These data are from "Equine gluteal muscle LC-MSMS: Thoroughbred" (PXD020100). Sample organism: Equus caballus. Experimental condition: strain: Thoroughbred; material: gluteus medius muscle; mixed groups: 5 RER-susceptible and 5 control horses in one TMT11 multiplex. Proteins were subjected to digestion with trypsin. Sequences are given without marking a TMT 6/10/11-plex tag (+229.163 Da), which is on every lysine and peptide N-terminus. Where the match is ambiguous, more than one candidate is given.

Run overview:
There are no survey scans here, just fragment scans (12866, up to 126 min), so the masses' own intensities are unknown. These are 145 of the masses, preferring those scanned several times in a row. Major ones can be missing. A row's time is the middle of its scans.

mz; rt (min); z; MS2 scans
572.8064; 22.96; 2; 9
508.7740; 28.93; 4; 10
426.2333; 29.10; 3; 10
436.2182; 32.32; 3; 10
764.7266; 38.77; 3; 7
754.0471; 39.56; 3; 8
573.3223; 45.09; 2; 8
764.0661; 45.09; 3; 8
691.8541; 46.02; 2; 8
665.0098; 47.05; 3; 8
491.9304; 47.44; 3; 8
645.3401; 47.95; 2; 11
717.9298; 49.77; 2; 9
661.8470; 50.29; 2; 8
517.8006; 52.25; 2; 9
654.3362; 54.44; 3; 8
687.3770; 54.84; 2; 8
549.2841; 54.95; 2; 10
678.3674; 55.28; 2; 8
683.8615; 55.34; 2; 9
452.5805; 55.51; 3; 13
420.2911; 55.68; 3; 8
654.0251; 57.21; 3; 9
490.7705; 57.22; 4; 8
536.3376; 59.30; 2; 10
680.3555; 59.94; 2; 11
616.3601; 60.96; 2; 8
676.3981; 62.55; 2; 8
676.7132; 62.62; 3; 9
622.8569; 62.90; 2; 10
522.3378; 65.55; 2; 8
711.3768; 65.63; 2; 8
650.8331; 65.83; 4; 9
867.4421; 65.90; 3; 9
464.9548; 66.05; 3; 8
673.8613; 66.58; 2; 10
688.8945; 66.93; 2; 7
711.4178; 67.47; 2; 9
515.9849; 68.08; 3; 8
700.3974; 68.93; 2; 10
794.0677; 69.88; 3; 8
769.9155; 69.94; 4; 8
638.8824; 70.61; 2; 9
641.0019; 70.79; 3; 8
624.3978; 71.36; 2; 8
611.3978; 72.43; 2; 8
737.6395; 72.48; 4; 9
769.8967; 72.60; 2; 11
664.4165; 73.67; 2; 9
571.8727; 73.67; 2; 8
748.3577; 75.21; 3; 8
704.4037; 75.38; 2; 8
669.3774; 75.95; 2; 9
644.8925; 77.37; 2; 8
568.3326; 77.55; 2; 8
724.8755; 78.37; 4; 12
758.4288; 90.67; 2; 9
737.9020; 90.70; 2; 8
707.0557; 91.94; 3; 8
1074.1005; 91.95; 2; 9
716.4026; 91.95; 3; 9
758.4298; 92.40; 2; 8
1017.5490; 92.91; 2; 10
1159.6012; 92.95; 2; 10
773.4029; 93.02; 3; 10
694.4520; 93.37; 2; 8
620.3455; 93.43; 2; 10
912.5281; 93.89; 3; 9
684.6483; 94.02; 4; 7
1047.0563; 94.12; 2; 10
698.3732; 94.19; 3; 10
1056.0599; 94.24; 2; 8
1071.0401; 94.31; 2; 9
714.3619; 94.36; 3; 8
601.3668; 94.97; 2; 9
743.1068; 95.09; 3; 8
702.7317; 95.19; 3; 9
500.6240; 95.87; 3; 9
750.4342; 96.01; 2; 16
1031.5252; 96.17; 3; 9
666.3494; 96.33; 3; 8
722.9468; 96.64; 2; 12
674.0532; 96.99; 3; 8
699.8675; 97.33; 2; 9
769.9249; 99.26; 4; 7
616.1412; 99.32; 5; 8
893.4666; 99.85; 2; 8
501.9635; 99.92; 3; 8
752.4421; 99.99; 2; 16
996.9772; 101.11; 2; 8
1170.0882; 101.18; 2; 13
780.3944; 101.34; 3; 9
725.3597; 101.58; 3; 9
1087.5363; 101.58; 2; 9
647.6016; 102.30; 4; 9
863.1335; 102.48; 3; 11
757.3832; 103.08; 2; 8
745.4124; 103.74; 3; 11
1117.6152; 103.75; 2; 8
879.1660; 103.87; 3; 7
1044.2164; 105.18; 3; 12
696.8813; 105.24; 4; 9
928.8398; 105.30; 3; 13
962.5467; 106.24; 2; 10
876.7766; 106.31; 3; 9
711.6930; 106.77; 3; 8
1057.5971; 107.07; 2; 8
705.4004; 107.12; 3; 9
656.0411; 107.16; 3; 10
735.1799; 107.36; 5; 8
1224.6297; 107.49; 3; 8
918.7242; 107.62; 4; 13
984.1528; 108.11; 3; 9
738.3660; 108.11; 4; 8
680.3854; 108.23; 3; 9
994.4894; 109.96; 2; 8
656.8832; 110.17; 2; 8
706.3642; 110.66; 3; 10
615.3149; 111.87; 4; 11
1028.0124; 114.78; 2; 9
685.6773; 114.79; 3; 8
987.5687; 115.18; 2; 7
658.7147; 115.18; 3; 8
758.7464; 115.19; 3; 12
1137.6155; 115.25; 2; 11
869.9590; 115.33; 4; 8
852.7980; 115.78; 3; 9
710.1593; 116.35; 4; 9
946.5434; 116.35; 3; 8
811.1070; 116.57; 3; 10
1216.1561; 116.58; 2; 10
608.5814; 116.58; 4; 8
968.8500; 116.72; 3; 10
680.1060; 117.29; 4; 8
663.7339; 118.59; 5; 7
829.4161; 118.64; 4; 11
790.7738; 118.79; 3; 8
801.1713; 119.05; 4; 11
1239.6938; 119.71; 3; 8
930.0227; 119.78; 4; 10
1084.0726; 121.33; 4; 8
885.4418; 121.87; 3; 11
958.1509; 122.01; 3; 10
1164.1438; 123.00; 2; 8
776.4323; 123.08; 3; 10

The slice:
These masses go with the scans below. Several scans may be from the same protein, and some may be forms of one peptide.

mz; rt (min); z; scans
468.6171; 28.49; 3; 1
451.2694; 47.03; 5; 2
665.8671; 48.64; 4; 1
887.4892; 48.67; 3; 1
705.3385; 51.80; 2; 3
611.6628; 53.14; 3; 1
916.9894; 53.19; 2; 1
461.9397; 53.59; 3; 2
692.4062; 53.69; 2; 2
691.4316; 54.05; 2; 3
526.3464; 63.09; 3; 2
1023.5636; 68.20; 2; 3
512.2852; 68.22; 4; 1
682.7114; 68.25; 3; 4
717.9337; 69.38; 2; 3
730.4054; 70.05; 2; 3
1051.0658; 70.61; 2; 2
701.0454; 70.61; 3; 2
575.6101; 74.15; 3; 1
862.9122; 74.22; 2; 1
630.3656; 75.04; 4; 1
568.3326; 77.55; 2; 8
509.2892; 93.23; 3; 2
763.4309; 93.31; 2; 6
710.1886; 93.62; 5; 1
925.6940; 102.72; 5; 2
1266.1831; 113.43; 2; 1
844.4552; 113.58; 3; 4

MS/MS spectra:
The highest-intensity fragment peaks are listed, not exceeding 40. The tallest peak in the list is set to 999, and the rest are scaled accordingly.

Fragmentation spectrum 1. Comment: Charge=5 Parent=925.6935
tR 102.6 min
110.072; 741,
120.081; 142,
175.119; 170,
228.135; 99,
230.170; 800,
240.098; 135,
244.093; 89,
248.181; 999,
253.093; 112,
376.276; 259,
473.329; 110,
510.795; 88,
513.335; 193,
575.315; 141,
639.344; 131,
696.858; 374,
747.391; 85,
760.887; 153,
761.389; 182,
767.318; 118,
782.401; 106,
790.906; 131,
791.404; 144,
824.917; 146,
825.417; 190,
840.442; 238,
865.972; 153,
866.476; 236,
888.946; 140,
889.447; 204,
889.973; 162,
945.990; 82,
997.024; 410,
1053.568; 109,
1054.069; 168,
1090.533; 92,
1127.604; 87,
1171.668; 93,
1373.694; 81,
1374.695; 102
Labelled peaks:
| m/z | ion |
|---|---|
| 230.170 | whole tag |
| 110.072 | imm(H) |
| 997.024 | b14(2+) |
| 376.276 | y1 |
| 840.442 | b11(2+) |
| 513.335 | y2 |
| 1054.069 | b15(2+) M+1 |
| 889.973 | b12(2+) |
| 791.404 | b10(2+) M+1 |
| 120.081 | imm(F) |
| 790.906 | b10(2+) |
| 1053.568 | b15(2+) |
| 782.401 | b10-17(2+) |
| 1171.668 | y8 |
| 747.391 | b9(2+) |
Possible identities:
1. EMIESMKEGSVVVDLAAEAGGNFATTKPGELYVHK, 0.90

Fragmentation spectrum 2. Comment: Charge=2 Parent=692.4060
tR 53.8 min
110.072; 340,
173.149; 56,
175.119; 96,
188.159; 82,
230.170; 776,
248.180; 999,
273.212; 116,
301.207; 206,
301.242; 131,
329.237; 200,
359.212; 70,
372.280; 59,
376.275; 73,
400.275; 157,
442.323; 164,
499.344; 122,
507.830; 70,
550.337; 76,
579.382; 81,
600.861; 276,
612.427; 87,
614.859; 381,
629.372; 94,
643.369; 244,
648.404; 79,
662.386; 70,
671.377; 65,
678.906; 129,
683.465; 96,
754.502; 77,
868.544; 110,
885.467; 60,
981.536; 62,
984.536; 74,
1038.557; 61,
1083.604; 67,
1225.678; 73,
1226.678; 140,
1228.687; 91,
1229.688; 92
Labelled peaks:
| m/z | ion |
|---|---|
| 230.170 | whole tag |
| 110.072 | imm(H) |
| 301.207 | b1 |
| 400.275 | b2 |
| 499.344 | b3 |
| 273.212 | a1 |
| 868.544 | b7 |
| 683.465 | b5 |
| 175.119 | y1 |
| 612.427 | b4 |
| 754.502 | b6 |
| 984.536 | y9 |
| 1083.604 | y10 |
| 885.467 | y8 |
| 372.280 | a2 |
Possible identities:
1. AVVLAANHFGR, 0.99

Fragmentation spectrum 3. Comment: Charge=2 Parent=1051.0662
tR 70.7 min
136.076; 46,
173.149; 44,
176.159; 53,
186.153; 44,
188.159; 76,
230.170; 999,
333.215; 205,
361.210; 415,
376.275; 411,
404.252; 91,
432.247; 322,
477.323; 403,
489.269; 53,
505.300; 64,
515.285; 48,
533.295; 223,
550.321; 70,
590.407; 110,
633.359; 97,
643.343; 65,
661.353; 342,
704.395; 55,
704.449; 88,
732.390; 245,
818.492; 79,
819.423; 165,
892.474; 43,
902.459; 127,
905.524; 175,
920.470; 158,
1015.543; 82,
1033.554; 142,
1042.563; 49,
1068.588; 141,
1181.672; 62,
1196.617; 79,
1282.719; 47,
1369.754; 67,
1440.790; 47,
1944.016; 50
Labelled peaks:
| m/z | ion |
|---|---|
| 230.170 | whole tag |
| 361.210 | b1 |
| 376.275 | y1 |
| 477.323 | y2 |
| 661.353 | b4 |
| 432.247 | b2 |
| 732.390 | b5 |
| 533.295 | b3 |
| 333.215 | a1 |
| 905.524 | y6 |
| 819.423 | b6 |
| 920.470 | b7 |
| 1033.554 | b8 |
| 1068.588 | y7 |
| 902.459 | b7-18 |
| 590.407 | y3 |
| 633.359 | a4 |
| 404.252 | a2 |
| 704.449 | y4 |
| 1015.543 | b8-18 |
| 818.492 | y5 |
| 1196.617 | b9 |
| 1369.754 | y10 |
| 643.343 | b4-18 |
| 505.300 | a3 |
| 1181.672 | y8 |
| 704.395 | a5 |
| 1042.563 | prec-17(2+) |
| 515.285 | b3-18 |
| 1282.719 | y9 |
| 1440.790 | y11 |
| 136.076 | imm(Y) |
| 892.474 | a7 |
Possible identities:
1. MATQASTLYSNNITK, 0.99

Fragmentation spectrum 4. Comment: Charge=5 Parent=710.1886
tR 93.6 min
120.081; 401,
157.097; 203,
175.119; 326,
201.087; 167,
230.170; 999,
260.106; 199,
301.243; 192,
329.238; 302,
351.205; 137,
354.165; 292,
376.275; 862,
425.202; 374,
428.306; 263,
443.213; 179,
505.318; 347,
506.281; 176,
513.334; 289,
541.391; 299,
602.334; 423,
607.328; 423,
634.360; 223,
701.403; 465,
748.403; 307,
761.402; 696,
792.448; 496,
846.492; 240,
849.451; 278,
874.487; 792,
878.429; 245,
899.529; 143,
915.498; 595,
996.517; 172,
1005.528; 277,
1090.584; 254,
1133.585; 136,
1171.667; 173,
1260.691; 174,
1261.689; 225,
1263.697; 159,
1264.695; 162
Relative to scan 1, the neutral mass is about 1077.52 Da lighter. Recurring here: that scan's y1, y2 and y8.
Labelled peaks:
| m/z | ion |
|---|---|
| 230.170 | whole tag |
| 376.275 | y1 |
| 915.498 | b7 |
| 701.403 | b5 |
| 602.334 | b4 |
| 120.081 | imm(F) |
| 513.334 | y2 |
| 1171.667 | y8 |
Possible identities:
1. EGSVVVDLAAEAGGNFATTKPGELYVHK, 0.60
Another precursor seems to contribute: FETPGIMQFTNEEK, 3+, precursor 710.37. Ions: y2 505.318, b2 506.281, b3 607.328, y3 634.360, y4 748.403, b5 761.402, y5 849.451, b6 874.487, y6 996.517, b7 1005.528, b8 1133.585

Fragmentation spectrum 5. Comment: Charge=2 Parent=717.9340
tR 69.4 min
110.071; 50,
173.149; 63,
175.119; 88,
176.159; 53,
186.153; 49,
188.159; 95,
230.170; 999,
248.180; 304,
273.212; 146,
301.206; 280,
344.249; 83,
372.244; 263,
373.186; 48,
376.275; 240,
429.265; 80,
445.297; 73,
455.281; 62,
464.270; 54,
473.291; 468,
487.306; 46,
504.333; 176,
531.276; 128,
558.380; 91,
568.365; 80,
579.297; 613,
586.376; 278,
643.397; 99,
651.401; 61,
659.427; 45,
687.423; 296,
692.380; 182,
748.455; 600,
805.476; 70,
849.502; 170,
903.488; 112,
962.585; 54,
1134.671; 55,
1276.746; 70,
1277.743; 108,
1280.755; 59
Labelled peaks:
| m/z | ion |
|---|---|
| 230.170 | whole tag |
| 748.455 | y4 |
| 473.291 | b3 |
| 687.423 | b5 |
| 301.206 | b1 |
| 586.376 | b4 |
| 372.244 | b2 |
| 376.275 | y1 |
| 504.333 | y2 |
| 849.502 | y5 |
| 273.212 | a1 |
| 558.380 | a4 |
| 344.249 | a2 |
| 568.365 | b4-18 |
| 445.297 | a3 |
| 455.281 | b3-18 |
| 651.401 | y3 |
| 1134.671 | y8 |
| 962.585 | y6 |
| 373.186 | internal-PFQ |
| 487.306 | y2-17 |
| 659.427 | a5 |
Possible identities:
1. AATITPFQK, 0.99

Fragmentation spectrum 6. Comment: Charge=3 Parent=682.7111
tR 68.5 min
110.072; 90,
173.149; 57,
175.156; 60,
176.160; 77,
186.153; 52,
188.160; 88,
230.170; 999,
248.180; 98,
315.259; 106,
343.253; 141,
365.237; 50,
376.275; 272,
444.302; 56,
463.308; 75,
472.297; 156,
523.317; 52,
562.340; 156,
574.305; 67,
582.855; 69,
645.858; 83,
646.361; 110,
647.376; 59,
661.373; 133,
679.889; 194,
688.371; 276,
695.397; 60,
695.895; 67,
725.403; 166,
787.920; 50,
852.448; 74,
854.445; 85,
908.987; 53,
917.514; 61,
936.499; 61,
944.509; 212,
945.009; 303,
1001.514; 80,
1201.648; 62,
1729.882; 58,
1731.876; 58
Labelled peaks:
| m/z | ion |
|---|---|
| 230.170 | whole tag |
| 688.371 | b4 |
| 376.275 | y1 |
| 679.889 | y7(2+) |
| 725.403 | y4 |
| 472.297 | b2 |
| 562.340 | y3 |
| 343.253 | b1 |
| 661.373 | b7(2+) |
| 315.259 | a1 |
| 854.445 | y5 |
| 1001.514 | y6 |
| 852.448 | y10(2+) |
| 444.302 | a2 |
| 523.317 | b5(2+) |
| 787.920 | y9(2+) |
Possible identities:
1. LETDKFEYGEK, 0.99

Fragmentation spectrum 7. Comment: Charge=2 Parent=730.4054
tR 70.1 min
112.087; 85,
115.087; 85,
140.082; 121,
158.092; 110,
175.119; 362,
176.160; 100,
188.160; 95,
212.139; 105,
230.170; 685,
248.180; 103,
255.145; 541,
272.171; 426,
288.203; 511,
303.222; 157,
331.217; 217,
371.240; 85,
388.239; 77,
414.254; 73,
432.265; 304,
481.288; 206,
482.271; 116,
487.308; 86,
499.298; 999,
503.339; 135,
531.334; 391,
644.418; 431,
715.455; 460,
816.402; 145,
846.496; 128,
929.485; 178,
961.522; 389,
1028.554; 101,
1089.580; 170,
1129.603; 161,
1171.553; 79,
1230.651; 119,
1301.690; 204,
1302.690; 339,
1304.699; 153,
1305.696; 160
Labelled peaks:
| m/z | ion |
|---|---|
| 499.298 | y4 |
| 230.170 | whole tag |
| 255.145 | y2-17 |
| 715.455 | b5 |
| 644.418 | b4 |
| 272.171 | y2 |
| 531.334 | b3 |
| 961.522 | b7 |
| 175.119 | y1 |
| 432.265 | b2 |
| 331.217 | b1 |
| 481.288 | y4-18 |
| 929.485 | y8 |
| 1089.580 | b8 |
| 1129.603 | y10 |
| 303.222 | a1 |
| 816.402 | y7 |
| 503.339 | a3 |
| 846.496 | b6 |
| 482.271 | y4-17 |
| 158.092 | y1-17 |
| 1028.554 | y9 |
| 371.240 | y3 |
| 112.087 | imm(R-17) |
| 414.254 | b2-18 |
Possible identities:
1. TTVLAMDQVPR, 0.99

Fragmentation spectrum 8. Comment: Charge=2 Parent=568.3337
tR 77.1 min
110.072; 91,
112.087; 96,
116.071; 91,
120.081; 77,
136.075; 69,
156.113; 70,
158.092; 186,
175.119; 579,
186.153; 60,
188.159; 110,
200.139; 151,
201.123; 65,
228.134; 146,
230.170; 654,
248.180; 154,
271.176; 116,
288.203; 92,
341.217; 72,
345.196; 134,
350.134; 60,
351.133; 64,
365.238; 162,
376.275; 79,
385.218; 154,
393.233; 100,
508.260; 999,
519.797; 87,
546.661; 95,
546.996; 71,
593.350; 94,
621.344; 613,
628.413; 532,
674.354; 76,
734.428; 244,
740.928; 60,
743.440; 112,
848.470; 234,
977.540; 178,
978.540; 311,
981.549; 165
Labelled peaks:
| m/z | ion |
|---|---|
| 508.260 | b2 |
| 230.170 | whole tag |
| 621.344 | b3 |
| 175.119 | y1 |
| 628.413 | y5 |
| 734.428 | b4 |
| 848.470 | b5 |
| 158.092 | y1-17 |
| 365.238 | a1 |
| 385.218 | y3-17 |
| 200.139 | internal-IN-28 |
| 228.134 | internal-IN |
| 271.176 | y2-17 |
| 743.440 | y6 |
| 393.233 | b1 |
| 112.087 | imm(R-17) |
| 593.350 | a3 |
| 288.203 | y2 |
| 341.217 | internal-IIN |
| 136.075 | imm(Y) |
Possible identities:
1. YDIINLR, 0.99

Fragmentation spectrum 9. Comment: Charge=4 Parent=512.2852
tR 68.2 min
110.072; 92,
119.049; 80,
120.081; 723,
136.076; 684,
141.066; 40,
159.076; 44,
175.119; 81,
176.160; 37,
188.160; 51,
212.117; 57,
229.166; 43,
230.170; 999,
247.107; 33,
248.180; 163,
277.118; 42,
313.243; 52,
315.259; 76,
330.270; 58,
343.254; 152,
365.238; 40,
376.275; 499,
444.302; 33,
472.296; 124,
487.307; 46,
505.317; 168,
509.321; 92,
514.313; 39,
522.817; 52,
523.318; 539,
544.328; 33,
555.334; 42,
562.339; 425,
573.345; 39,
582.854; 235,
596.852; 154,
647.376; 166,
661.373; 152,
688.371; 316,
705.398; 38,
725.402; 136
Same neutral mass as scan 6, at another charge and at about the same time. Shared peaks include that scan's b1, b2, b4, b5(2+), b7(2+), y1, y3 and y4.
Labelled peaks:
| m/z | ion |
|---|---|
| 230.170 | whole tag |
| 120.081 | imm(F) |
| 136.076 | imm(Y) |
| 523.318 | b5(2+) |
| 376.275 | y1 |
| 562.339 | y3 |
| 688.371 | b4 |
| 505.317 | y2 |
| 596.852 | b6(2+) |
| 343.254 | b1 |
| 661.373 | b7(2+) |
| 725.402 | y4 |
| 472.296 | b2 |
| 315.259 | a1 |
| 487.307 | y2-18 |
| 555.334 | b3-18 |
| 277.118 | internal-FE |
| 514.313 | b5-18(2+) |
| 573.345 | b3 |
| 544.328 | y3-18 |
| 444.302 | a2 |
Possible identities:
1. LETDKFEYGEK, 0.99

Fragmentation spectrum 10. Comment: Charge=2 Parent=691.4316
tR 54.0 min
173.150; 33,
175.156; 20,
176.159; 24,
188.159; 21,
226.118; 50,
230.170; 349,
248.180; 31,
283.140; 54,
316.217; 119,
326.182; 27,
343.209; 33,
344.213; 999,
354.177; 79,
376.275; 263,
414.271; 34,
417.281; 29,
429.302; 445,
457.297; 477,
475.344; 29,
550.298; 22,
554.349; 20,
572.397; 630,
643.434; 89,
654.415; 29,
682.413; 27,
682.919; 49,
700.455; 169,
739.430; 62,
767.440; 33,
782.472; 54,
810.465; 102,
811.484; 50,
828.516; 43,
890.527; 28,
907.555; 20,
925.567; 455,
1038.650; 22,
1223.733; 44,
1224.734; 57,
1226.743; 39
Labelled peaks:
| m/z | ion |
|---|---|
| 344.213 | b1 |
| 572.397 | y3 |
| 457.297 | b2 |
| 925.567 | y7 |
| 429.302 | a2 |
| 230.170 | whole tag |
| 376.275 | y1 |
| 700.455 | y5 |
| 316.217 | a1 |
| 810.465 | b6 |
| 643.434 | y4 |
| 354.177 | internal-PQGA |
| 739.430 | b5 |
| 283.140 | internal-PQG |
| 782.472 | a6 |
| 226.118 | internal-PQ |
| 811.484 | y6-17 |
| 682.919 | prec-17(2+) |
| 828.516 | y6 |
| 475.344 | y2 |
| 654.415 | a4 |
| 682.413 | b4 |
| 1038.650 | y8 |
| 550.298 | internal-PQGAPV |
| 554.349 | b3 |
Possible identities:
1. NIPQGAPVK, 0.99

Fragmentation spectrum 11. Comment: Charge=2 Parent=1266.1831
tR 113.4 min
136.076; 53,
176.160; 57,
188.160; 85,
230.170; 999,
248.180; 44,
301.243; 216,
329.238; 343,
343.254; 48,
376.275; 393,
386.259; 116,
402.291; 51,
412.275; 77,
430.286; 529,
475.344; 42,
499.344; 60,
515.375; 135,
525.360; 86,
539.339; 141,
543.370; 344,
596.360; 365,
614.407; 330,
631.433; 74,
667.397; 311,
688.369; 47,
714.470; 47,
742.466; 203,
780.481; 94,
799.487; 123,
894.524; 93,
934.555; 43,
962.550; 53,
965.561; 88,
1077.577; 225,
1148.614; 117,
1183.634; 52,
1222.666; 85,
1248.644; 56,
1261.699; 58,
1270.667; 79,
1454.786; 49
Labelled peaks:
| m/z | ion |
|---|---|
| 230.170 | whole tag |
| 430.286 | b2 |
| 376.275 | y1 |
| 596.360 | y3 |
| 543.370 | b3 |
| 329.238 | b1 |
| 614.407 | b4 |
| 667.397 | y4 |
| 1077.577 | b8 |
| 301.243 | a1 |
| 742.466 | b5 |
| 539.339 | y2 |
| 515.375 | a3 |
| 799.487 | b6 |
| 1148.614 | b9 |
| 780.481 | y5 |
| 894.524 | y6 |
| 965.561 | y7 |
| 525.360 | b3-18 |
| 1270.667 | y10 |
| 412.275 | b2-18 |
| 1261.699 | b10 |
| 962.550 | b7 |
| 136.076 | imm(Y) |
| 1183.634 | y9 |
| 402.291 | a2 |
| 1454.786 | y12 |
| 714.470 | a5 |
| 934.555 | a7 |
Possible identities:
1. VTIAQGYDALSSMANIAGYK, 0.99

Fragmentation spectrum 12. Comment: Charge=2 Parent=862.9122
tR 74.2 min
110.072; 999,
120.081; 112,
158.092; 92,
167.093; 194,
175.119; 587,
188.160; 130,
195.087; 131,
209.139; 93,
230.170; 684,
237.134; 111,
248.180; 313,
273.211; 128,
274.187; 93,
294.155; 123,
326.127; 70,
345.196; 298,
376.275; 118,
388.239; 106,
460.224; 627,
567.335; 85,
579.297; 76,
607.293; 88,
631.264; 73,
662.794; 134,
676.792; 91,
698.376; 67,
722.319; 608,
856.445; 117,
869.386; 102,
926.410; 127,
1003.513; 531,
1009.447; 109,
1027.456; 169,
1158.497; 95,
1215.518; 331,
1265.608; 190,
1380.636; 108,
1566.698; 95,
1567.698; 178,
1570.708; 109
Labelled peaks:
| m/z | ion |
|---|---|
| 110.072 | imm(H) |
| 230.170 | whole tag |
| 460.224 | b2 |
| 722.319 | b4 |
| 175.119 | y1 |
| 1003.513 | y9 |
| 1215.518 | b9 |
| 345.196 | b1 |
| 167.093 | internal-GH-28 |
| 1265.608 | y11 |
| 1027.456 | b7 |
| 195.087 | internal-GH |
| 926.410 | b6 |
| 294.155 | internal-GHV |
| 856.445 | y8 |
| 120.081 | imm(F) |
| 237.134 | internal-HV |
| 1009.447 | b7-18 |
| 1380.636 | y12 |
| 869.386 | b5 |
| 1158.497 | b8 |
| 209.139 | internal-HV-28 |
| 274.187 | y2 |
| 158.092 | y1-17 |
| 676.792 | b10(2+) |
| 607.293 | b3 |
| 567.335 | y5 |
| 579.297 | a3 |
| 326.127 | internal-MGH |
| 698.376 | y6 |
Possible identities:
1. DDFDFGTMGHVVR, 0.99

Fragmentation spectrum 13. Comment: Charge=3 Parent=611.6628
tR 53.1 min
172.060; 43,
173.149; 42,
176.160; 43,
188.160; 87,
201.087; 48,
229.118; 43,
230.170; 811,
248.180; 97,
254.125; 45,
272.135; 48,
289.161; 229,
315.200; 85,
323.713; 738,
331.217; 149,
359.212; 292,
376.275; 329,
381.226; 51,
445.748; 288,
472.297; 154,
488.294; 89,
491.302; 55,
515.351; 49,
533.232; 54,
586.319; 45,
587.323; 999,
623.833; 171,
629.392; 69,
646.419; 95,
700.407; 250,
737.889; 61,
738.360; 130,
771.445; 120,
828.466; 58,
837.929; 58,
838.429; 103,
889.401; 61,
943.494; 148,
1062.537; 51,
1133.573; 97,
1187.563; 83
Labelled peaks:
| m/z | ion |
|---|---|
| 587.323 | b3 |
| 230.170 | whole tag |
| 323.713 | y3(2+) |
| 376.275 | y1 |
| 359.212 | b1 |
| 445.748 | y5(2+) |
| 700.407 | b4 |
| 623.833 | y9(2+) |
| 472.297 | b2 |
| 331.217 | a1 |
| 943.494 | b7 |
| 771.445 | b5 |
| 1133.573 | y8 |
| 646.419 | y3 |
| 315.200 | y3-17(2+) |
| 1187.563 | b9 |
| 629.392 | y3-17 |
| 737.889 | y11(2+) |
| 828.466 | b6 |
| 1062.537 | y7 |
| 381.226 | y4(2+) |
| 515.351 | y2-17 |
| 229.118 | internal-LD |
Possible identities:
1. ELDIAGDEDNRK, 0.99

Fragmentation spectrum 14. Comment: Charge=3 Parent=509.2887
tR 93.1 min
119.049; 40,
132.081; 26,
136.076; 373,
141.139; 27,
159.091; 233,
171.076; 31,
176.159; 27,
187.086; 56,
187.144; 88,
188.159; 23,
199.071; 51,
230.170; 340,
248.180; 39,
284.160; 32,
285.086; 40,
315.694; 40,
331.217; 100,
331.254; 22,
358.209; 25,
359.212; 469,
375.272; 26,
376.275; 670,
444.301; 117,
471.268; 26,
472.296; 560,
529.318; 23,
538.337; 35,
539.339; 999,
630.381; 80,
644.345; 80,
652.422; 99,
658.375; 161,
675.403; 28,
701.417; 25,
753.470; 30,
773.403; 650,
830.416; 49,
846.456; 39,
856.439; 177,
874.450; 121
Labelled peaks:
| m/z | ion |
|---|---|
| 539.339 | y2 |
| 376.275 | y1 |
| 773.403 | b4 |
| 472.296 | b2 |
| 359.212 | b1 |
| 136.076 | imm(Y) |
| 230.170 | whole tag |
| 159.091 | imm(W) |
| 856.439 | b5-18 |
| 658.375 | b3 |
| 874.450 | b5 |
| 444.301 | a2 |
| 331.217 | a1 |
| 652.422 | y3 |
| 630.381 | a3 |
| 846.456 | a5 |
| 753.470 | y4 |
Possible identities:
1. ELWDTLYK, 0.99

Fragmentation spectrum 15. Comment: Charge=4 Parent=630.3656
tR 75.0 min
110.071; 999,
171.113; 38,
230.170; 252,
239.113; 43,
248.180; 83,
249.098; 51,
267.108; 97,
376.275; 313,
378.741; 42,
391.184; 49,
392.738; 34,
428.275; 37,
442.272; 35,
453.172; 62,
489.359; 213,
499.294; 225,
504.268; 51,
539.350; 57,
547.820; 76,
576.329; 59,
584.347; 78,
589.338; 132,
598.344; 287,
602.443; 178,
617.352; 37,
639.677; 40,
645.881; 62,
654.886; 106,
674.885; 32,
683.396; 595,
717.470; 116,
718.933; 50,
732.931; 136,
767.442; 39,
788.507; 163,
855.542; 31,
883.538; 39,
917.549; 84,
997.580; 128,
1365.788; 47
Labelled peaks:
| m/z | ion |
|---|---|
| 110.071 | imm(H) |
| 683.396 | b11(2+) |
| 376.275 | y1 |
| 598.344 | b9(2+) |
| 230.170 | whole tag |
| 499.294 | b7(2+) |
| 489.359 | y2 |
| 602.443 | y3 |
| 788.507 | y5 |
| 732.931 | b12(2+) |
| 589.338 | b9-18(2+) |
| 997.580 | b7 |
| 717.470 | y4 |
| 654.886 | b10(2+) |
| 267.108 | internal-HE |
| 917.549 | y6 |
| 547.820 | b8(2+) |
| 453.172 | internal-HEAD |
| 645.881 | b10-18(2+) |
| 539.350 | b3-17 |
| 249.098 | internal-HE-18 |
| 1365.788 | b11 |
| 239.113 | internal-HE-28 |
| 639.677 | b16(3+) |
| 883.538 | b6 |
| 767.442 | b5-17 |
| 171.113 | internal-LG |
| 442.272 | b6(2+) |
| 392.738 | b5(2+) |
| 674.885 | b11-17(2+) |
| 855.542 | a6 |
Possible identities:
1. VRAPMVNPTLGVHEADLLK, 0.99

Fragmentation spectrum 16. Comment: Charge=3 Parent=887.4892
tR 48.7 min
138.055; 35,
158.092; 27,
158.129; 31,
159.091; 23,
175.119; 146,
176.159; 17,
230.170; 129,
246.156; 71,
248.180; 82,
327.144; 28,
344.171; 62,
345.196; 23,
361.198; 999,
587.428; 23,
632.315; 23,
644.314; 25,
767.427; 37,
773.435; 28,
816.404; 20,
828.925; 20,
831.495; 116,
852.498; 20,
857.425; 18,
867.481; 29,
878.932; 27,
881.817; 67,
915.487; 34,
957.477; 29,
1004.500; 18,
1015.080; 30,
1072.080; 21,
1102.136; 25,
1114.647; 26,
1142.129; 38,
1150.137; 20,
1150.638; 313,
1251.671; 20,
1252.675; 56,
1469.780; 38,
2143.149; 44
Labelled peaks:
| m/z | ion |
|---|---|
| 361.198 | y2 |
| 1150.638 | b14(2+) |
| 175.119 | y1 |
| 230.170 | whole tag |
| 831.495 | b3 |
| 881.817 | prec-17(3+) |
| 344.171 | y2-17 |
| 1142.129 | b14-17(2+) |
| 915.487 | y13(2+) |
| 1015.080 | b11(2+) |
| 957.477 | y8 |
| 158.092 | y1-17 |
| 159.091 | imm(W) |
| 632.315 | y5 |
| 587.428 | b1 |
| 852.498 | b8(2+) |
Possible identities:
1. KEDTEKERPVEVGDWR, 0.90

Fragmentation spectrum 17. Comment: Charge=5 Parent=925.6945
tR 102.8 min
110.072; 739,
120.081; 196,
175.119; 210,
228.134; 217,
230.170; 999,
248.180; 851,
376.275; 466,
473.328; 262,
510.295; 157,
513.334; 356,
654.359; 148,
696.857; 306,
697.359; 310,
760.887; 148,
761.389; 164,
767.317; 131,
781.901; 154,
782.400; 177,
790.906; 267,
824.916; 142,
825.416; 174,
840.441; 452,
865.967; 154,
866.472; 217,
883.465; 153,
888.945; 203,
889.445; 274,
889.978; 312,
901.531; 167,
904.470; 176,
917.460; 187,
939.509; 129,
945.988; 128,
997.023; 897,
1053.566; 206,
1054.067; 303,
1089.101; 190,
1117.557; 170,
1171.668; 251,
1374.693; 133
Same precursor as scan 1 and at about the same time. Shared peaks include scan 1's b10(2+), b11(2+), b12(2+), b14(2+), b15(2+), y1, y2 and y8.
Labelled peaks:
| m/z | ion |
|---|---|
| 230.170 | whole tag |
| 997.023 | b14(2+) |
| 110.072 | imm(H) |
| 376.275 | y1 |
| 840.441 | b11(2+) |
| 513.334 | y2 |
| 889.978 | b12(2+) |
| 1054.067 | b15(2+) M+1 |
| 790.906 | b10(2+) |
| 1171.668 | y8 |
| 1053.566 | b15(2+) |
| 120.081 | imm(F) |
| 782.400 | b10-17(2+) |
| 901.531 | y12(2+) |
| 781.901 | b10-18(2+) |
| 654.359 | b7(2+) |
| 939.509 | b13(2+) |
Possible identities:
1. EMIESMKEGSVVVDLAAEAGGNFATTKPGELYVHK, 0.90

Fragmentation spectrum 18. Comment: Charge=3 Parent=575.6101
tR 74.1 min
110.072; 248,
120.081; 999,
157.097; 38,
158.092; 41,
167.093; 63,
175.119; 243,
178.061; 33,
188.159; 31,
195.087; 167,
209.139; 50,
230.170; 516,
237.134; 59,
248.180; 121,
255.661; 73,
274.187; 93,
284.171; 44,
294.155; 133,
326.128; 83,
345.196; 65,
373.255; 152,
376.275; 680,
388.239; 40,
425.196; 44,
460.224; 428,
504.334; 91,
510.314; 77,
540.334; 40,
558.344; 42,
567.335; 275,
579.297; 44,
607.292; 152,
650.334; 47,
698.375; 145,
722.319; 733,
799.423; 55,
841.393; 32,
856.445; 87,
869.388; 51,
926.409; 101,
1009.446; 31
The same neutral mass as scan 12, in a different charge state and at about the same time. The peaks in common include that scan's b4, b5, b6, y1, y2, y5, y6 and y8.
Labelled peaks:
| m/z | ion |
|---|---|
| 120.081 | imm(F) |
| 722.319 | b4 |
| 230.170 | whole tag |
| 460.224 | b2 |
| 567.335 | y5 |
| 110.072 | imm(H) |
| 175.119 | y1 |
| 195.087 | internal-GH |
| 373.255 | y3 |
| 607.292 | b3 |
| 698.375 | y6 |
| 294.155 | internal-GHV |
| 926.409 | b6 |
| 274.187 | y2 |
| 856.445 | y8 |
| 326.128 | internal-MGH |
| 510.314 | y4 |
| 255.661 | y4(2+) |
| 345.196 | b1 |
| 167.093 | internal-GH-28 |
| 237.134 | internal-HV |
| 799.423 | y7 |
| 869.388 | b5 |
| 209.139 | internal-HV-28 |
| 284.171 | y5(2+) |
| 579.297 | a3 |
| 425.196 | internal-MGHV |
| 158.092 | y1-17 |
| 841.393 | a5 |
| 1009.446 | b7-18 |
Possible identities:
1. DDFDFGTMGHVVR, 0.99

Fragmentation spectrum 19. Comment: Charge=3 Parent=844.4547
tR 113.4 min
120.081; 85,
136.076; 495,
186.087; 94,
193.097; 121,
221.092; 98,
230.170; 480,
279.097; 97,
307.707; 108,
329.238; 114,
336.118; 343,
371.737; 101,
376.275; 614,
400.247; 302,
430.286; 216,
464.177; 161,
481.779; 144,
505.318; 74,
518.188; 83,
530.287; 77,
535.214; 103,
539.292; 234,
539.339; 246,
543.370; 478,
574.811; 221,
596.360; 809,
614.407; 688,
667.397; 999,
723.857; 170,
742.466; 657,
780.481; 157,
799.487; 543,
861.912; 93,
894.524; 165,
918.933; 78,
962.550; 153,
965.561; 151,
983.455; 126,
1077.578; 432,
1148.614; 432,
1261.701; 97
Same neutral mass as scan 11, at another charge and at about the same time. Recurring here: scan 11's b10, y1, y2, y3, y4, y5, y6 and y7.
Labelled peaks:
| m/z | ion |
|---|---|
| 667.397 | y4 |
| 596.360 | y3 |
| 614.407 | b4 |
| 742.466 | b5 |
| 376.275 | y1 |
| 799.487 | b6 |
| 136.076 | imm(Y) |
| 230.170 | whole tag |
| 543.370 | b3 |
| 1077.578 | b8 |
| 1148.614 | b9 |
| 336.118 | internal-GYD |
| 539.339 | y2 |
| 430.286 | b2 |
| 894.524 | y6 |
| 464.177 | internal-QGYD |
| 780.481 | y5 |
| 962.550 | b7 |
| 965.561 | y7 |
| 193.097 | internal-GY-28 |
| 329.238 | b1 |
| 221.092 | internal-GY |
| 279.097 | internal-YD |
| 1261.701 | b10 |
| 186.087 | internal-QG |
Possible identities:
1. VTIAQGYDALSSMANIAGYK, 0.99

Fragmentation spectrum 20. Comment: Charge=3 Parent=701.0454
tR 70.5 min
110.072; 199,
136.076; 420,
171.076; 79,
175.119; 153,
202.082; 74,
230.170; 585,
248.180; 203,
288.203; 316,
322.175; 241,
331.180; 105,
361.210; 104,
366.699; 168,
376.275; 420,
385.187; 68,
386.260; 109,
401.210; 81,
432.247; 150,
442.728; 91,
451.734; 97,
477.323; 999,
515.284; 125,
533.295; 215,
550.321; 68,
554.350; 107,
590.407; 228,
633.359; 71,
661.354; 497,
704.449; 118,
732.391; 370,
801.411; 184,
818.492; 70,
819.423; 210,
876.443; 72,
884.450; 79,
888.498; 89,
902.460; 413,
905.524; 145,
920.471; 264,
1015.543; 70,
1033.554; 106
Same neutral mass as scan 3, in a different charge state and at about the same time. The peaks in common include scan 3's b7, b8, y1, y2, y3, y4, y5 and y6.
Labelled peaks:
| m/z | ion |
|---|---|
| 477.323 | y2 |
| 230.170 | whole tag |
| 661.354 | b4 |
| 136.076 | imm(Y) |
| 376.275 | y1 |
| 902.460 | b7-18 |
| 732.391 | b5 |
| 920.471 | b7 |
| 590.407 | y3 |
| 533.295 | b3 |
| 819.423 | b6 |
| 801.411 | b6-18 |
| 432.247 | b2 |
| 905.524 | y6 |
| 515.284 | b3-18 |
| 704.449 | y4 |
| 1033.554 | b8 |
| 361.210 | b1 |
| 888.498 | y6-17 |
| 202.082 | internal-SN |
| 633.359 | a4 |
| 818.492 | y5 |
| 1015.543 | b8-18 |
Possible identities:
1. MATQASTLYSNNITK, 0.99

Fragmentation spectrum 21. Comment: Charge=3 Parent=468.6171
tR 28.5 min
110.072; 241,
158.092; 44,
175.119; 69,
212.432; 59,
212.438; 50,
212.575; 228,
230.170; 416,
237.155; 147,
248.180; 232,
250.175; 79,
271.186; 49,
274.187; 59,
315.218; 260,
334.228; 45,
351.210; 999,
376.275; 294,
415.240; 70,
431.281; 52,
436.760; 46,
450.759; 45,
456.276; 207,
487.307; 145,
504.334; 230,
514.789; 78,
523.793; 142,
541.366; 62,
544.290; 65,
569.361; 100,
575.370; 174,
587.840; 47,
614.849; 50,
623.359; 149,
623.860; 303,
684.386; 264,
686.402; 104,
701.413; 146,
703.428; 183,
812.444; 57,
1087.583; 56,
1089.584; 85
Labelled peaks:
| m/z | ion |
|---|---|
| 351.210 | b4(2+) |
| 230.170 | whole tag |
| 376.275 | y1 |
| 684.386 | b4-17 |
| 504.334 | y2 |
| 456.276 | b2-17 |
| 703.428 | y4 |
| 575.370 | y3 |
| 237.155 | b2(2+) |
| 701.413 | b4 |
| 487.307 | y2-17 |
| 686.402 | y4-17 |
| 569.361 | b3-17 |
| 514.789 | b7(2+) |
| 415.240 | b5(2+) |
| 812.444 | b5-17 |
| 450.759 | b6(2+) |
Possible identities:
1. SRIDQAQK, 0.99

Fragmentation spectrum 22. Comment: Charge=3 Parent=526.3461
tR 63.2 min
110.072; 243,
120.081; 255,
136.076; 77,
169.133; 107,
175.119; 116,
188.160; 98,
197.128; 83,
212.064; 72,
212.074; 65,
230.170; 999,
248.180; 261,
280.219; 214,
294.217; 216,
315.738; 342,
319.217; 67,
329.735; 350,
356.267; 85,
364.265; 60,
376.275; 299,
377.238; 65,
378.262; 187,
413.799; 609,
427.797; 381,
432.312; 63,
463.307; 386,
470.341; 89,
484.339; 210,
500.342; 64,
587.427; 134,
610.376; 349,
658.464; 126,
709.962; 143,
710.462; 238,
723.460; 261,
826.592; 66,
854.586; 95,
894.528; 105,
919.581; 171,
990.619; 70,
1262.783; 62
Labelled peaks:
| m/z | ion |
|---|---|
| 230.170 | whole tag |
| 463.307 | y2 |
| 427.797 | b4(2+) |
| 329.735 | b2(2+) |
| 610.376 | y3 |
| 376.275 | y1 |
| 723.460 | y4 |
| 120.081 | imm(F) |
| 294.217 | b1(2+) |
| 484.339 | b5(2+) |
| 378.262 | b3(2+) |
| 919.581 | y6 |
| 587.427 | b1 |
| 658.464 | b2 |
| 169.133 | internal-PV-28 |
| 854.586 | b4 |
| 197.128 | internal-PV |
| 990.619 | y7 |
| 826.592 | a4 |
Possible identities:
1. KAPVLFSK, 0.99

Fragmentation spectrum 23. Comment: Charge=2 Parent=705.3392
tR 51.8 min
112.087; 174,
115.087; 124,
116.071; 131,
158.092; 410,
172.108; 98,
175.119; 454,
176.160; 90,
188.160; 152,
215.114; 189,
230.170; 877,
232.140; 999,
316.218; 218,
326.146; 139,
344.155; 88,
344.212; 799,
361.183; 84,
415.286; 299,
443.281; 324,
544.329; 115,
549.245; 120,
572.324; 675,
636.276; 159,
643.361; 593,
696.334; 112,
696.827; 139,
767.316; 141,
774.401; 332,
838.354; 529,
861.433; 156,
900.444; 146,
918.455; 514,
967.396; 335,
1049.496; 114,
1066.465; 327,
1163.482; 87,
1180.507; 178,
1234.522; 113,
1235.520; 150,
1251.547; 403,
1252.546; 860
Labelled peaks:
| m/z | ion |
|---|---|
| 232.140 | y2 |
| 230.170 | whole tag |
| 344.212 | b1 |
| 572.324 | b3 |
| 643.361 | b4 |
| 838.354 | y8 |
| 918.455 | b7 |
| 175.119 | y1 |
| 158.092 | y1-17 |
| 967.396 | y9 |
| 774.401 | b5 |
| 1066.465 | y10 |
| 443.281 | b2 |
| 415.286 | a2 |
| 316.218 | a1 |
| 215.114 | y2-17 |
| 112.087 | imm(R-17) |
| 636.276 | y6 |
| 861.433 | b6 |
| 900.444 | b7-18 |
| 767.316 | y7 |
| 696.827 | prec-17(2+) |
| 549.245 | y5 |
| 544.329 | a3 |
| 1049.496 | b8 |
| 696.334 | prec-18(2+) |
| 344.155 | y3-17 |
| 361.183 | y3 |
Possible identities:
1. NVEAMSGMEGR, 0.99

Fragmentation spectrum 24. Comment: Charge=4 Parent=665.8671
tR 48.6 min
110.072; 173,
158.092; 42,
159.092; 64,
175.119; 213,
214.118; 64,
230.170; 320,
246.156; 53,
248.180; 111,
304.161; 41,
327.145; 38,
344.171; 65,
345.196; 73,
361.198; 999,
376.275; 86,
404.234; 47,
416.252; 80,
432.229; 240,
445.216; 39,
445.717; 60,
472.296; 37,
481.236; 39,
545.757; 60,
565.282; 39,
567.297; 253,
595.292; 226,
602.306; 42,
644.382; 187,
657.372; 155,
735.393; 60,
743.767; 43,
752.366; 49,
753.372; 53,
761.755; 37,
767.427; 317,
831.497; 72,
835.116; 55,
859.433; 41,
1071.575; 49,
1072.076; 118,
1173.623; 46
Same neutral mass as scan 16, in a different charge state and at about the same time. The peaks in common include that scan's b3, y1 and y2.
Labelled peaks:
| m/z | ion |
|---|---|
| 361.198 | y2 |
| 230.170 | whole tag |
| 767.427 | b14(3+) |
| 175.119 | y1 |
| 416.252 | b3(2+) |
| 831.497 | b3 |
| 344.171 | y2-17 |
| 159.092 | imm(W) |
| 158.092 | y1-17 |
Possible identities:
1. KEDTEKERPVEVGDWR, 0.60

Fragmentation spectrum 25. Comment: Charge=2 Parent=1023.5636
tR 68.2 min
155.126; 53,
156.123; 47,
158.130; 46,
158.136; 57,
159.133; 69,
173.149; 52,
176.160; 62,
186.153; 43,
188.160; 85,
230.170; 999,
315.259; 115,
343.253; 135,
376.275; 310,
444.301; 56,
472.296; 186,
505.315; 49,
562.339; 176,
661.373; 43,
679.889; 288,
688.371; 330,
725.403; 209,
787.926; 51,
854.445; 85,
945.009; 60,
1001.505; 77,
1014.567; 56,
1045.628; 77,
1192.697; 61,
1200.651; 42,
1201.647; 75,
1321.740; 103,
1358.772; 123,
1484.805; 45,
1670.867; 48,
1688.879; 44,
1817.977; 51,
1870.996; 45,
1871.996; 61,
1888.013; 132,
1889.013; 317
The same neutral mass as scan 9, in a different charge state and at about the same time. The peaks in common include that scan's b1, b2, b4, b7(2+), y1, y2, y3 and y4.
Labelled peaks:
| m/z | ion |
|---|---|
| 230.170 | whole tag |
| 688.371 | b4 |
| 376.275 | y1 |
| 679.889 | y7(2+) |
| 725.403 | y4 |
| 472.296 | b2 |
| 562.339 | y3 |
| 343.253 | b1 |
| 1358.772 | y7 |
| 315.259 | a1 |
| 1321.740 | b7 |
| 854.445 | y5 |
| 1045.628 | b5 |
| 1001.505 | y6 |
| 1192.697 | b6 |
| 444.301 | a2 |
| 1014.567 | prec-18(2+) |
| 787.926 | y9(2+) |
| 505.315 | y2 |
| 1670.867 | b10 |
| 1484.805 | b8 |
| 661.373 | b7(2+) |
Possible identities:
1. LETDKFEYGEK, 0.99

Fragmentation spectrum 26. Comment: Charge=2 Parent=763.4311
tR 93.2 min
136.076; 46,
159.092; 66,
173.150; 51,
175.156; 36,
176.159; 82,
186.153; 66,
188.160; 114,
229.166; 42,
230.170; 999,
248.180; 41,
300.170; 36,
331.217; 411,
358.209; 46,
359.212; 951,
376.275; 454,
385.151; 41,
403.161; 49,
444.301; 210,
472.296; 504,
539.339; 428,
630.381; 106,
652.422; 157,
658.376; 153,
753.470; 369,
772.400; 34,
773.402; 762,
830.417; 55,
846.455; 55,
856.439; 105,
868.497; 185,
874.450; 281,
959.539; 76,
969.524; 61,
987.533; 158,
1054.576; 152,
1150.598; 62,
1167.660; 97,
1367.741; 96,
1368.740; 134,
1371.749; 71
Same neutral mass as scan 14, at another charge and at about the same time. The peaks in common include scan 14's b2, b3, b4, b5, y1, y2, y3 and y4.
Labelled peaks:
| m/z | ion |
|---|---|
| 230.170 | whole tag |
| 359.212 | b1 |
| 773.402 | b4 |
| 472.296 | b2 |
| 376.275 | y1 |
| 539.339 | y2 |
| 331.217 | a1 |
| 753.470 | y4 |
| 874.450 | b5 |
| 444.301 | a2 |
| 868.497 | y5 |
| 987.533 | b6 |
| 652.422 | y3 |
| 658.376 | b3 |
| 1054.576 | y6 |
| 630.381 | a3 |
| 856.439 | b5-18 |
| 1167.660 | y7 |
| 959.539 | a6 |
| 159.092 | imm(W) |
| 1150.598 | b7 |
| 969.524 | b6-18 |
| 846.455 | a5 |
| 403.161 | internal-WDT |
| 136.076 | imm(Y) |
| 385.151 | internal-WDT-18 |
| 300.170 | internal-LW |
Possible identities:
1. ELWDTLYK, 0.99

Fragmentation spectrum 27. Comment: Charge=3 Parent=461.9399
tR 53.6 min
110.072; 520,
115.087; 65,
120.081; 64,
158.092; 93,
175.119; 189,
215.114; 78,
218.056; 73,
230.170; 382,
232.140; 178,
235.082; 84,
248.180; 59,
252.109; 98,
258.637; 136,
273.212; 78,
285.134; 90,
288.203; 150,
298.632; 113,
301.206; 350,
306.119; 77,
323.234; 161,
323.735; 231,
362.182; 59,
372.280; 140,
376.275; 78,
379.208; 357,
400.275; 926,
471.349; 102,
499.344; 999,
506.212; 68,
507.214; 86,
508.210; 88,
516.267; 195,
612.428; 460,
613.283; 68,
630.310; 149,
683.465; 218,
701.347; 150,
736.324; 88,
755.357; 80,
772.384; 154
Same neutral mass as scan 2, at another charge and at about the same time. The peaks in common include scan 2's b1, b2, b3, b4, b5 and y1.
Labelled peaks:
| m/z | ion |
|---|---|
| 499.344 | b3 |
| 400.275 | b2 |
| 110.072 | imm(H) |
| 612.428 | b4 |
| 230.170 | whole tag |
| 379.208 | y3 |
| 301.206 | b1 |
| 683.465 | b5 |
| 516.267 | y4 |
| 175.119 | y1 |
| 232.140 | y2 |
| 772.384 | y7 |
| 701.347 | y6 |
| 630.310 | y5 |
| 372.280 | a2 |
| 258.637 | y4(2+) |
| 471.349 | a3 |
| 252.109 | internal-NH |
| 158.092 | y1-17 |
| 285.134 | internal-HF |
| 755.357 | y7-17 |
| 215.114 | y2-17 |
| 273.212 | a1 |
| 613.283 | y5-17 |
| 120.081 | imm(F) |
| 362.182 | y3-17 |
Possible identities:
1. AVVLAANHFGR, 0.99

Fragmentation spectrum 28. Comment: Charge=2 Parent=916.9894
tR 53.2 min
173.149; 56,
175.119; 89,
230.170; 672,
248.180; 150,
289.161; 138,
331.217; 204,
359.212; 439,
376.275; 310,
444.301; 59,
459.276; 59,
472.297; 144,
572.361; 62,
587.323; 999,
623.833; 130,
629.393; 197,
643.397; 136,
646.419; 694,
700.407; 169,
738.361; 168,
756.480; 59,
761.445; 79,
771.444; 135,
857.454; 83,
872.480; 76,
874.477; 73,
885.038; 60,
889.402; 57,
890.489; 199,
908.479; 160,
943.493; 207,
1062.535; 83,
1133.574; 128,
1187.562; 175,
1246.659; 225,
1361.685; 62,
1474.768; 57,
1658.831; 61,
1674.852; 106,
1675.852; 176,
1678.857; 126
The same neutral mass as scan 13, at another charge and at about the same time. Recurring here: that scan's b5, b7, b9, y1, y3, y7, y8 and y9(2+).
Labelled peaks:
| m/z | ion |
|---|---|
| 587.323 | b3 |
| 646.419 | y3 |
| 230.170 | whole tag |
| 359.212 | b1 |
| 376.275 | y1 |
| 1246.659 | y9 |
| 943.493 | b7 |
| 331.217 | a1 |
| 890.489 | y5 |
| 629.393 | y3-17 |
| 1187.562 | b9 |
| 700.407 | b4 |
| 908.479 | prec-17(2+) |
| 472.297 | b2 |
| 771.444 | b5 |
| 623.833 | y9(2+) |
| 1133.574 | y8 |
| 1062.535 | y7 |
| 761.445 | y4 |
| 872.480 | y5-18 |
| 1361.685 | y10 |
| 444.301 | a2 |
| 1474.768 | y11 |
Possible identities:
1. ELDIAGDEDNRK, 0.99

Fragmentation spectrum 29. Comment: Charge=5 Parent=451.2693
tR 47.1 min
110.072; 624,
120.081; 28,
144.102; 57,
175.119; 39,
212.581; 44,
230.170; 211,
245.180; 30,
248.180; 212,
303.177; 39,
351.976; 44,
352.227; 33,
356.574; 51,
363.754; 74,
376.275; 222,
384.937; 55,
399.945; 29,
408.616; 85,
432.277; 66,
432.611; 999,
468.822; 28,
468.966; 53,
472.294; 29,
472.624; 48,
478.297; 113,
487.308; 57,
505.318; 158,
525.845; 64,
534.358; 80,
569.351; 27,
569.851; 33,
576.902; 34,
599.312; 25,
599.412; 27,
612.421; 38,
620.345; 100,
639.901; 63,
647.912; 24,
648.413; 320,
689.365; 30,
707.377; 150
Labelled peaks:
| m/z | ion |
|---|---|
| 432.611 | b7(3+) |
| 110.072 | imm(H) |
| 648.413 | b7(2+) |
| 376.275 | y1 |
| 230.170 | whole tag |
| 505.318 | y2 |
| 707.377 | y4 |
| 478.297 | b8(3+) |
| 620.345 | y3 |
| 534.358 | b5(2+) |
| 363.754 | b2-17(2+) |
| 525.845 | b5-17(2+) |
| 639.901 | b7-17(2+) |
| 487.308 | y2-18 |
| 356.574 | b5(3+) |
| 689.365 | y4-18 |
| 468.822 | b4-17(2+) |
Possible identities:
1. RKPLNIDHLSDEK, 0.99

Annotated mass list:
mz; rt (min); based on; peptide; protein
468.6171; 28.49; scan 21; SRIDQAQK; Troponin T, fast skeletal muscle (A0A9L0RRA7)
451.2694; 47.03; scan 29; RKPLNIDHLSDEK; Troponin T, fast skeletal muscle (A0A9L0RRA7)
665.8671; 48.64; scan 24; KEDTEKERPVEVGDWR (uncertain); TNNI1, if the peptide is right
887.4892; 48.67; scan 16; KEDTEKERPVEVGDWR; TNNI1
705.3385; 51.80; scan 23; NVEAMSGMEGR; TNNI1
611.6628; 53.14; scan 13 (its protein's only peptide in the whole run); ELDIAGDEDNRK; SH3BGR (rests on one peptide)
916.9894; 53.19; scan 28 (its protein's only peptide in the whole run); ELDIAGDEDNRK; SH3BGR (rests on one peptide)
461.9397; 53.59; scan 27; AVVLAANHFGR; NNT
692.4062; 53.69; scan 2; AVVLAANHFGR; NNT
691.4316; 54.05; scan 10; NIPQGAPVK; NNT
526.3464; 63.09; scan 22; KAPVLFSK; NNT
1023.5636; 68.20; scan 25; LETDKFEYGEK; Troponin T, fast skeletal muscle (A0A9L0RRA7)
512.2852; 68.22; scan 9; LETDKFEYGEK; Troponin T, fast skeletal muscle (A0A9L0RRA7)
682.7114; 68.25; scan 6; LETDKFEYGEK; Troponin T, fast skeletal muscle (A0A9L0RRA7)
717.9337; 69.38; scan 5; AATITPFQK; NNT
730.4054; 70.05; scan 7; TTVLAMDQVPR; NNT
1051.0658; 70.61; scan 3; MATQASTLYSNNITK; NNT
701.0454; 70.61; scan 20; MATQASTLYSNNITK; NNT
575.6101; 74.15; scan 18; DDFDFGTMGHVVR; NNT
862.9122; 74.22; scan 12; DDFDFGTMGHVVR; NNT
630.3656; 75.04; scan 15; VRAPMVNPTLGVHEADLLK; NNT
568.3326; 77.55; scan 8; YDIINLR; Troponin T, fast skeletal muscle (A0A9L0RRA7)
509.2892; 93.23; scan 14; ELWDTLYK; Troponin T, fast skeletal muscle (A0A9L0RRA7)
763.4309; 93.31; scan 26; ELWDTLYK; Troponin T, fast skeletal muscle (A0A9L0RRA7)
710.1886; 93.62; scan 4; EGSVVVDLAAEAGGNFATTKPGELYVHK (uncertain); NNT, if the peptide is right
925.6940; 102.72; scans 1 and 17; EMIESMKEGSVVVDLAAEAGGNFATTKPGELYVHK; NNT
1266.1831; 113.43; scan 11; VTIAQGYDALSSMANIAGYK; NNT
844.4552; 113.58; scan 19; VTIAQGYDALSSMANIAGYK; NNT

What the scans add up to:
- Scans 1, 2, 3, 5, 7, 10, 11, 12, 15, 17, 18, 19, 20, 22 and 27: 10 peptides of NAD(P) transhydrogenase, mitochondrial (NNT, A0A3Q2HMT7). These scans cover residues 130-148, 174-215, 326-368, 382-396, 414-426, 445-453 and 465-473 of its 1129 residues. Scan 4 may belong here too.
- Scans 6, 8, 9, 14, 21, 25, 26 and 29: 5 peptides of Troponin T, fast skeletal muscle (A0A9L0RRA7). These scans cover residues 339-351, 358-376 and 382-396 of its 414 residues.
- Scans 16 and 23: 2 peptides of Troponin I, cardiac muscle (TNNI1, A0A9L0RAD5). These scans cover residues 237-252 and 254-264 of its 277 residues. Scan 24 may belong here too.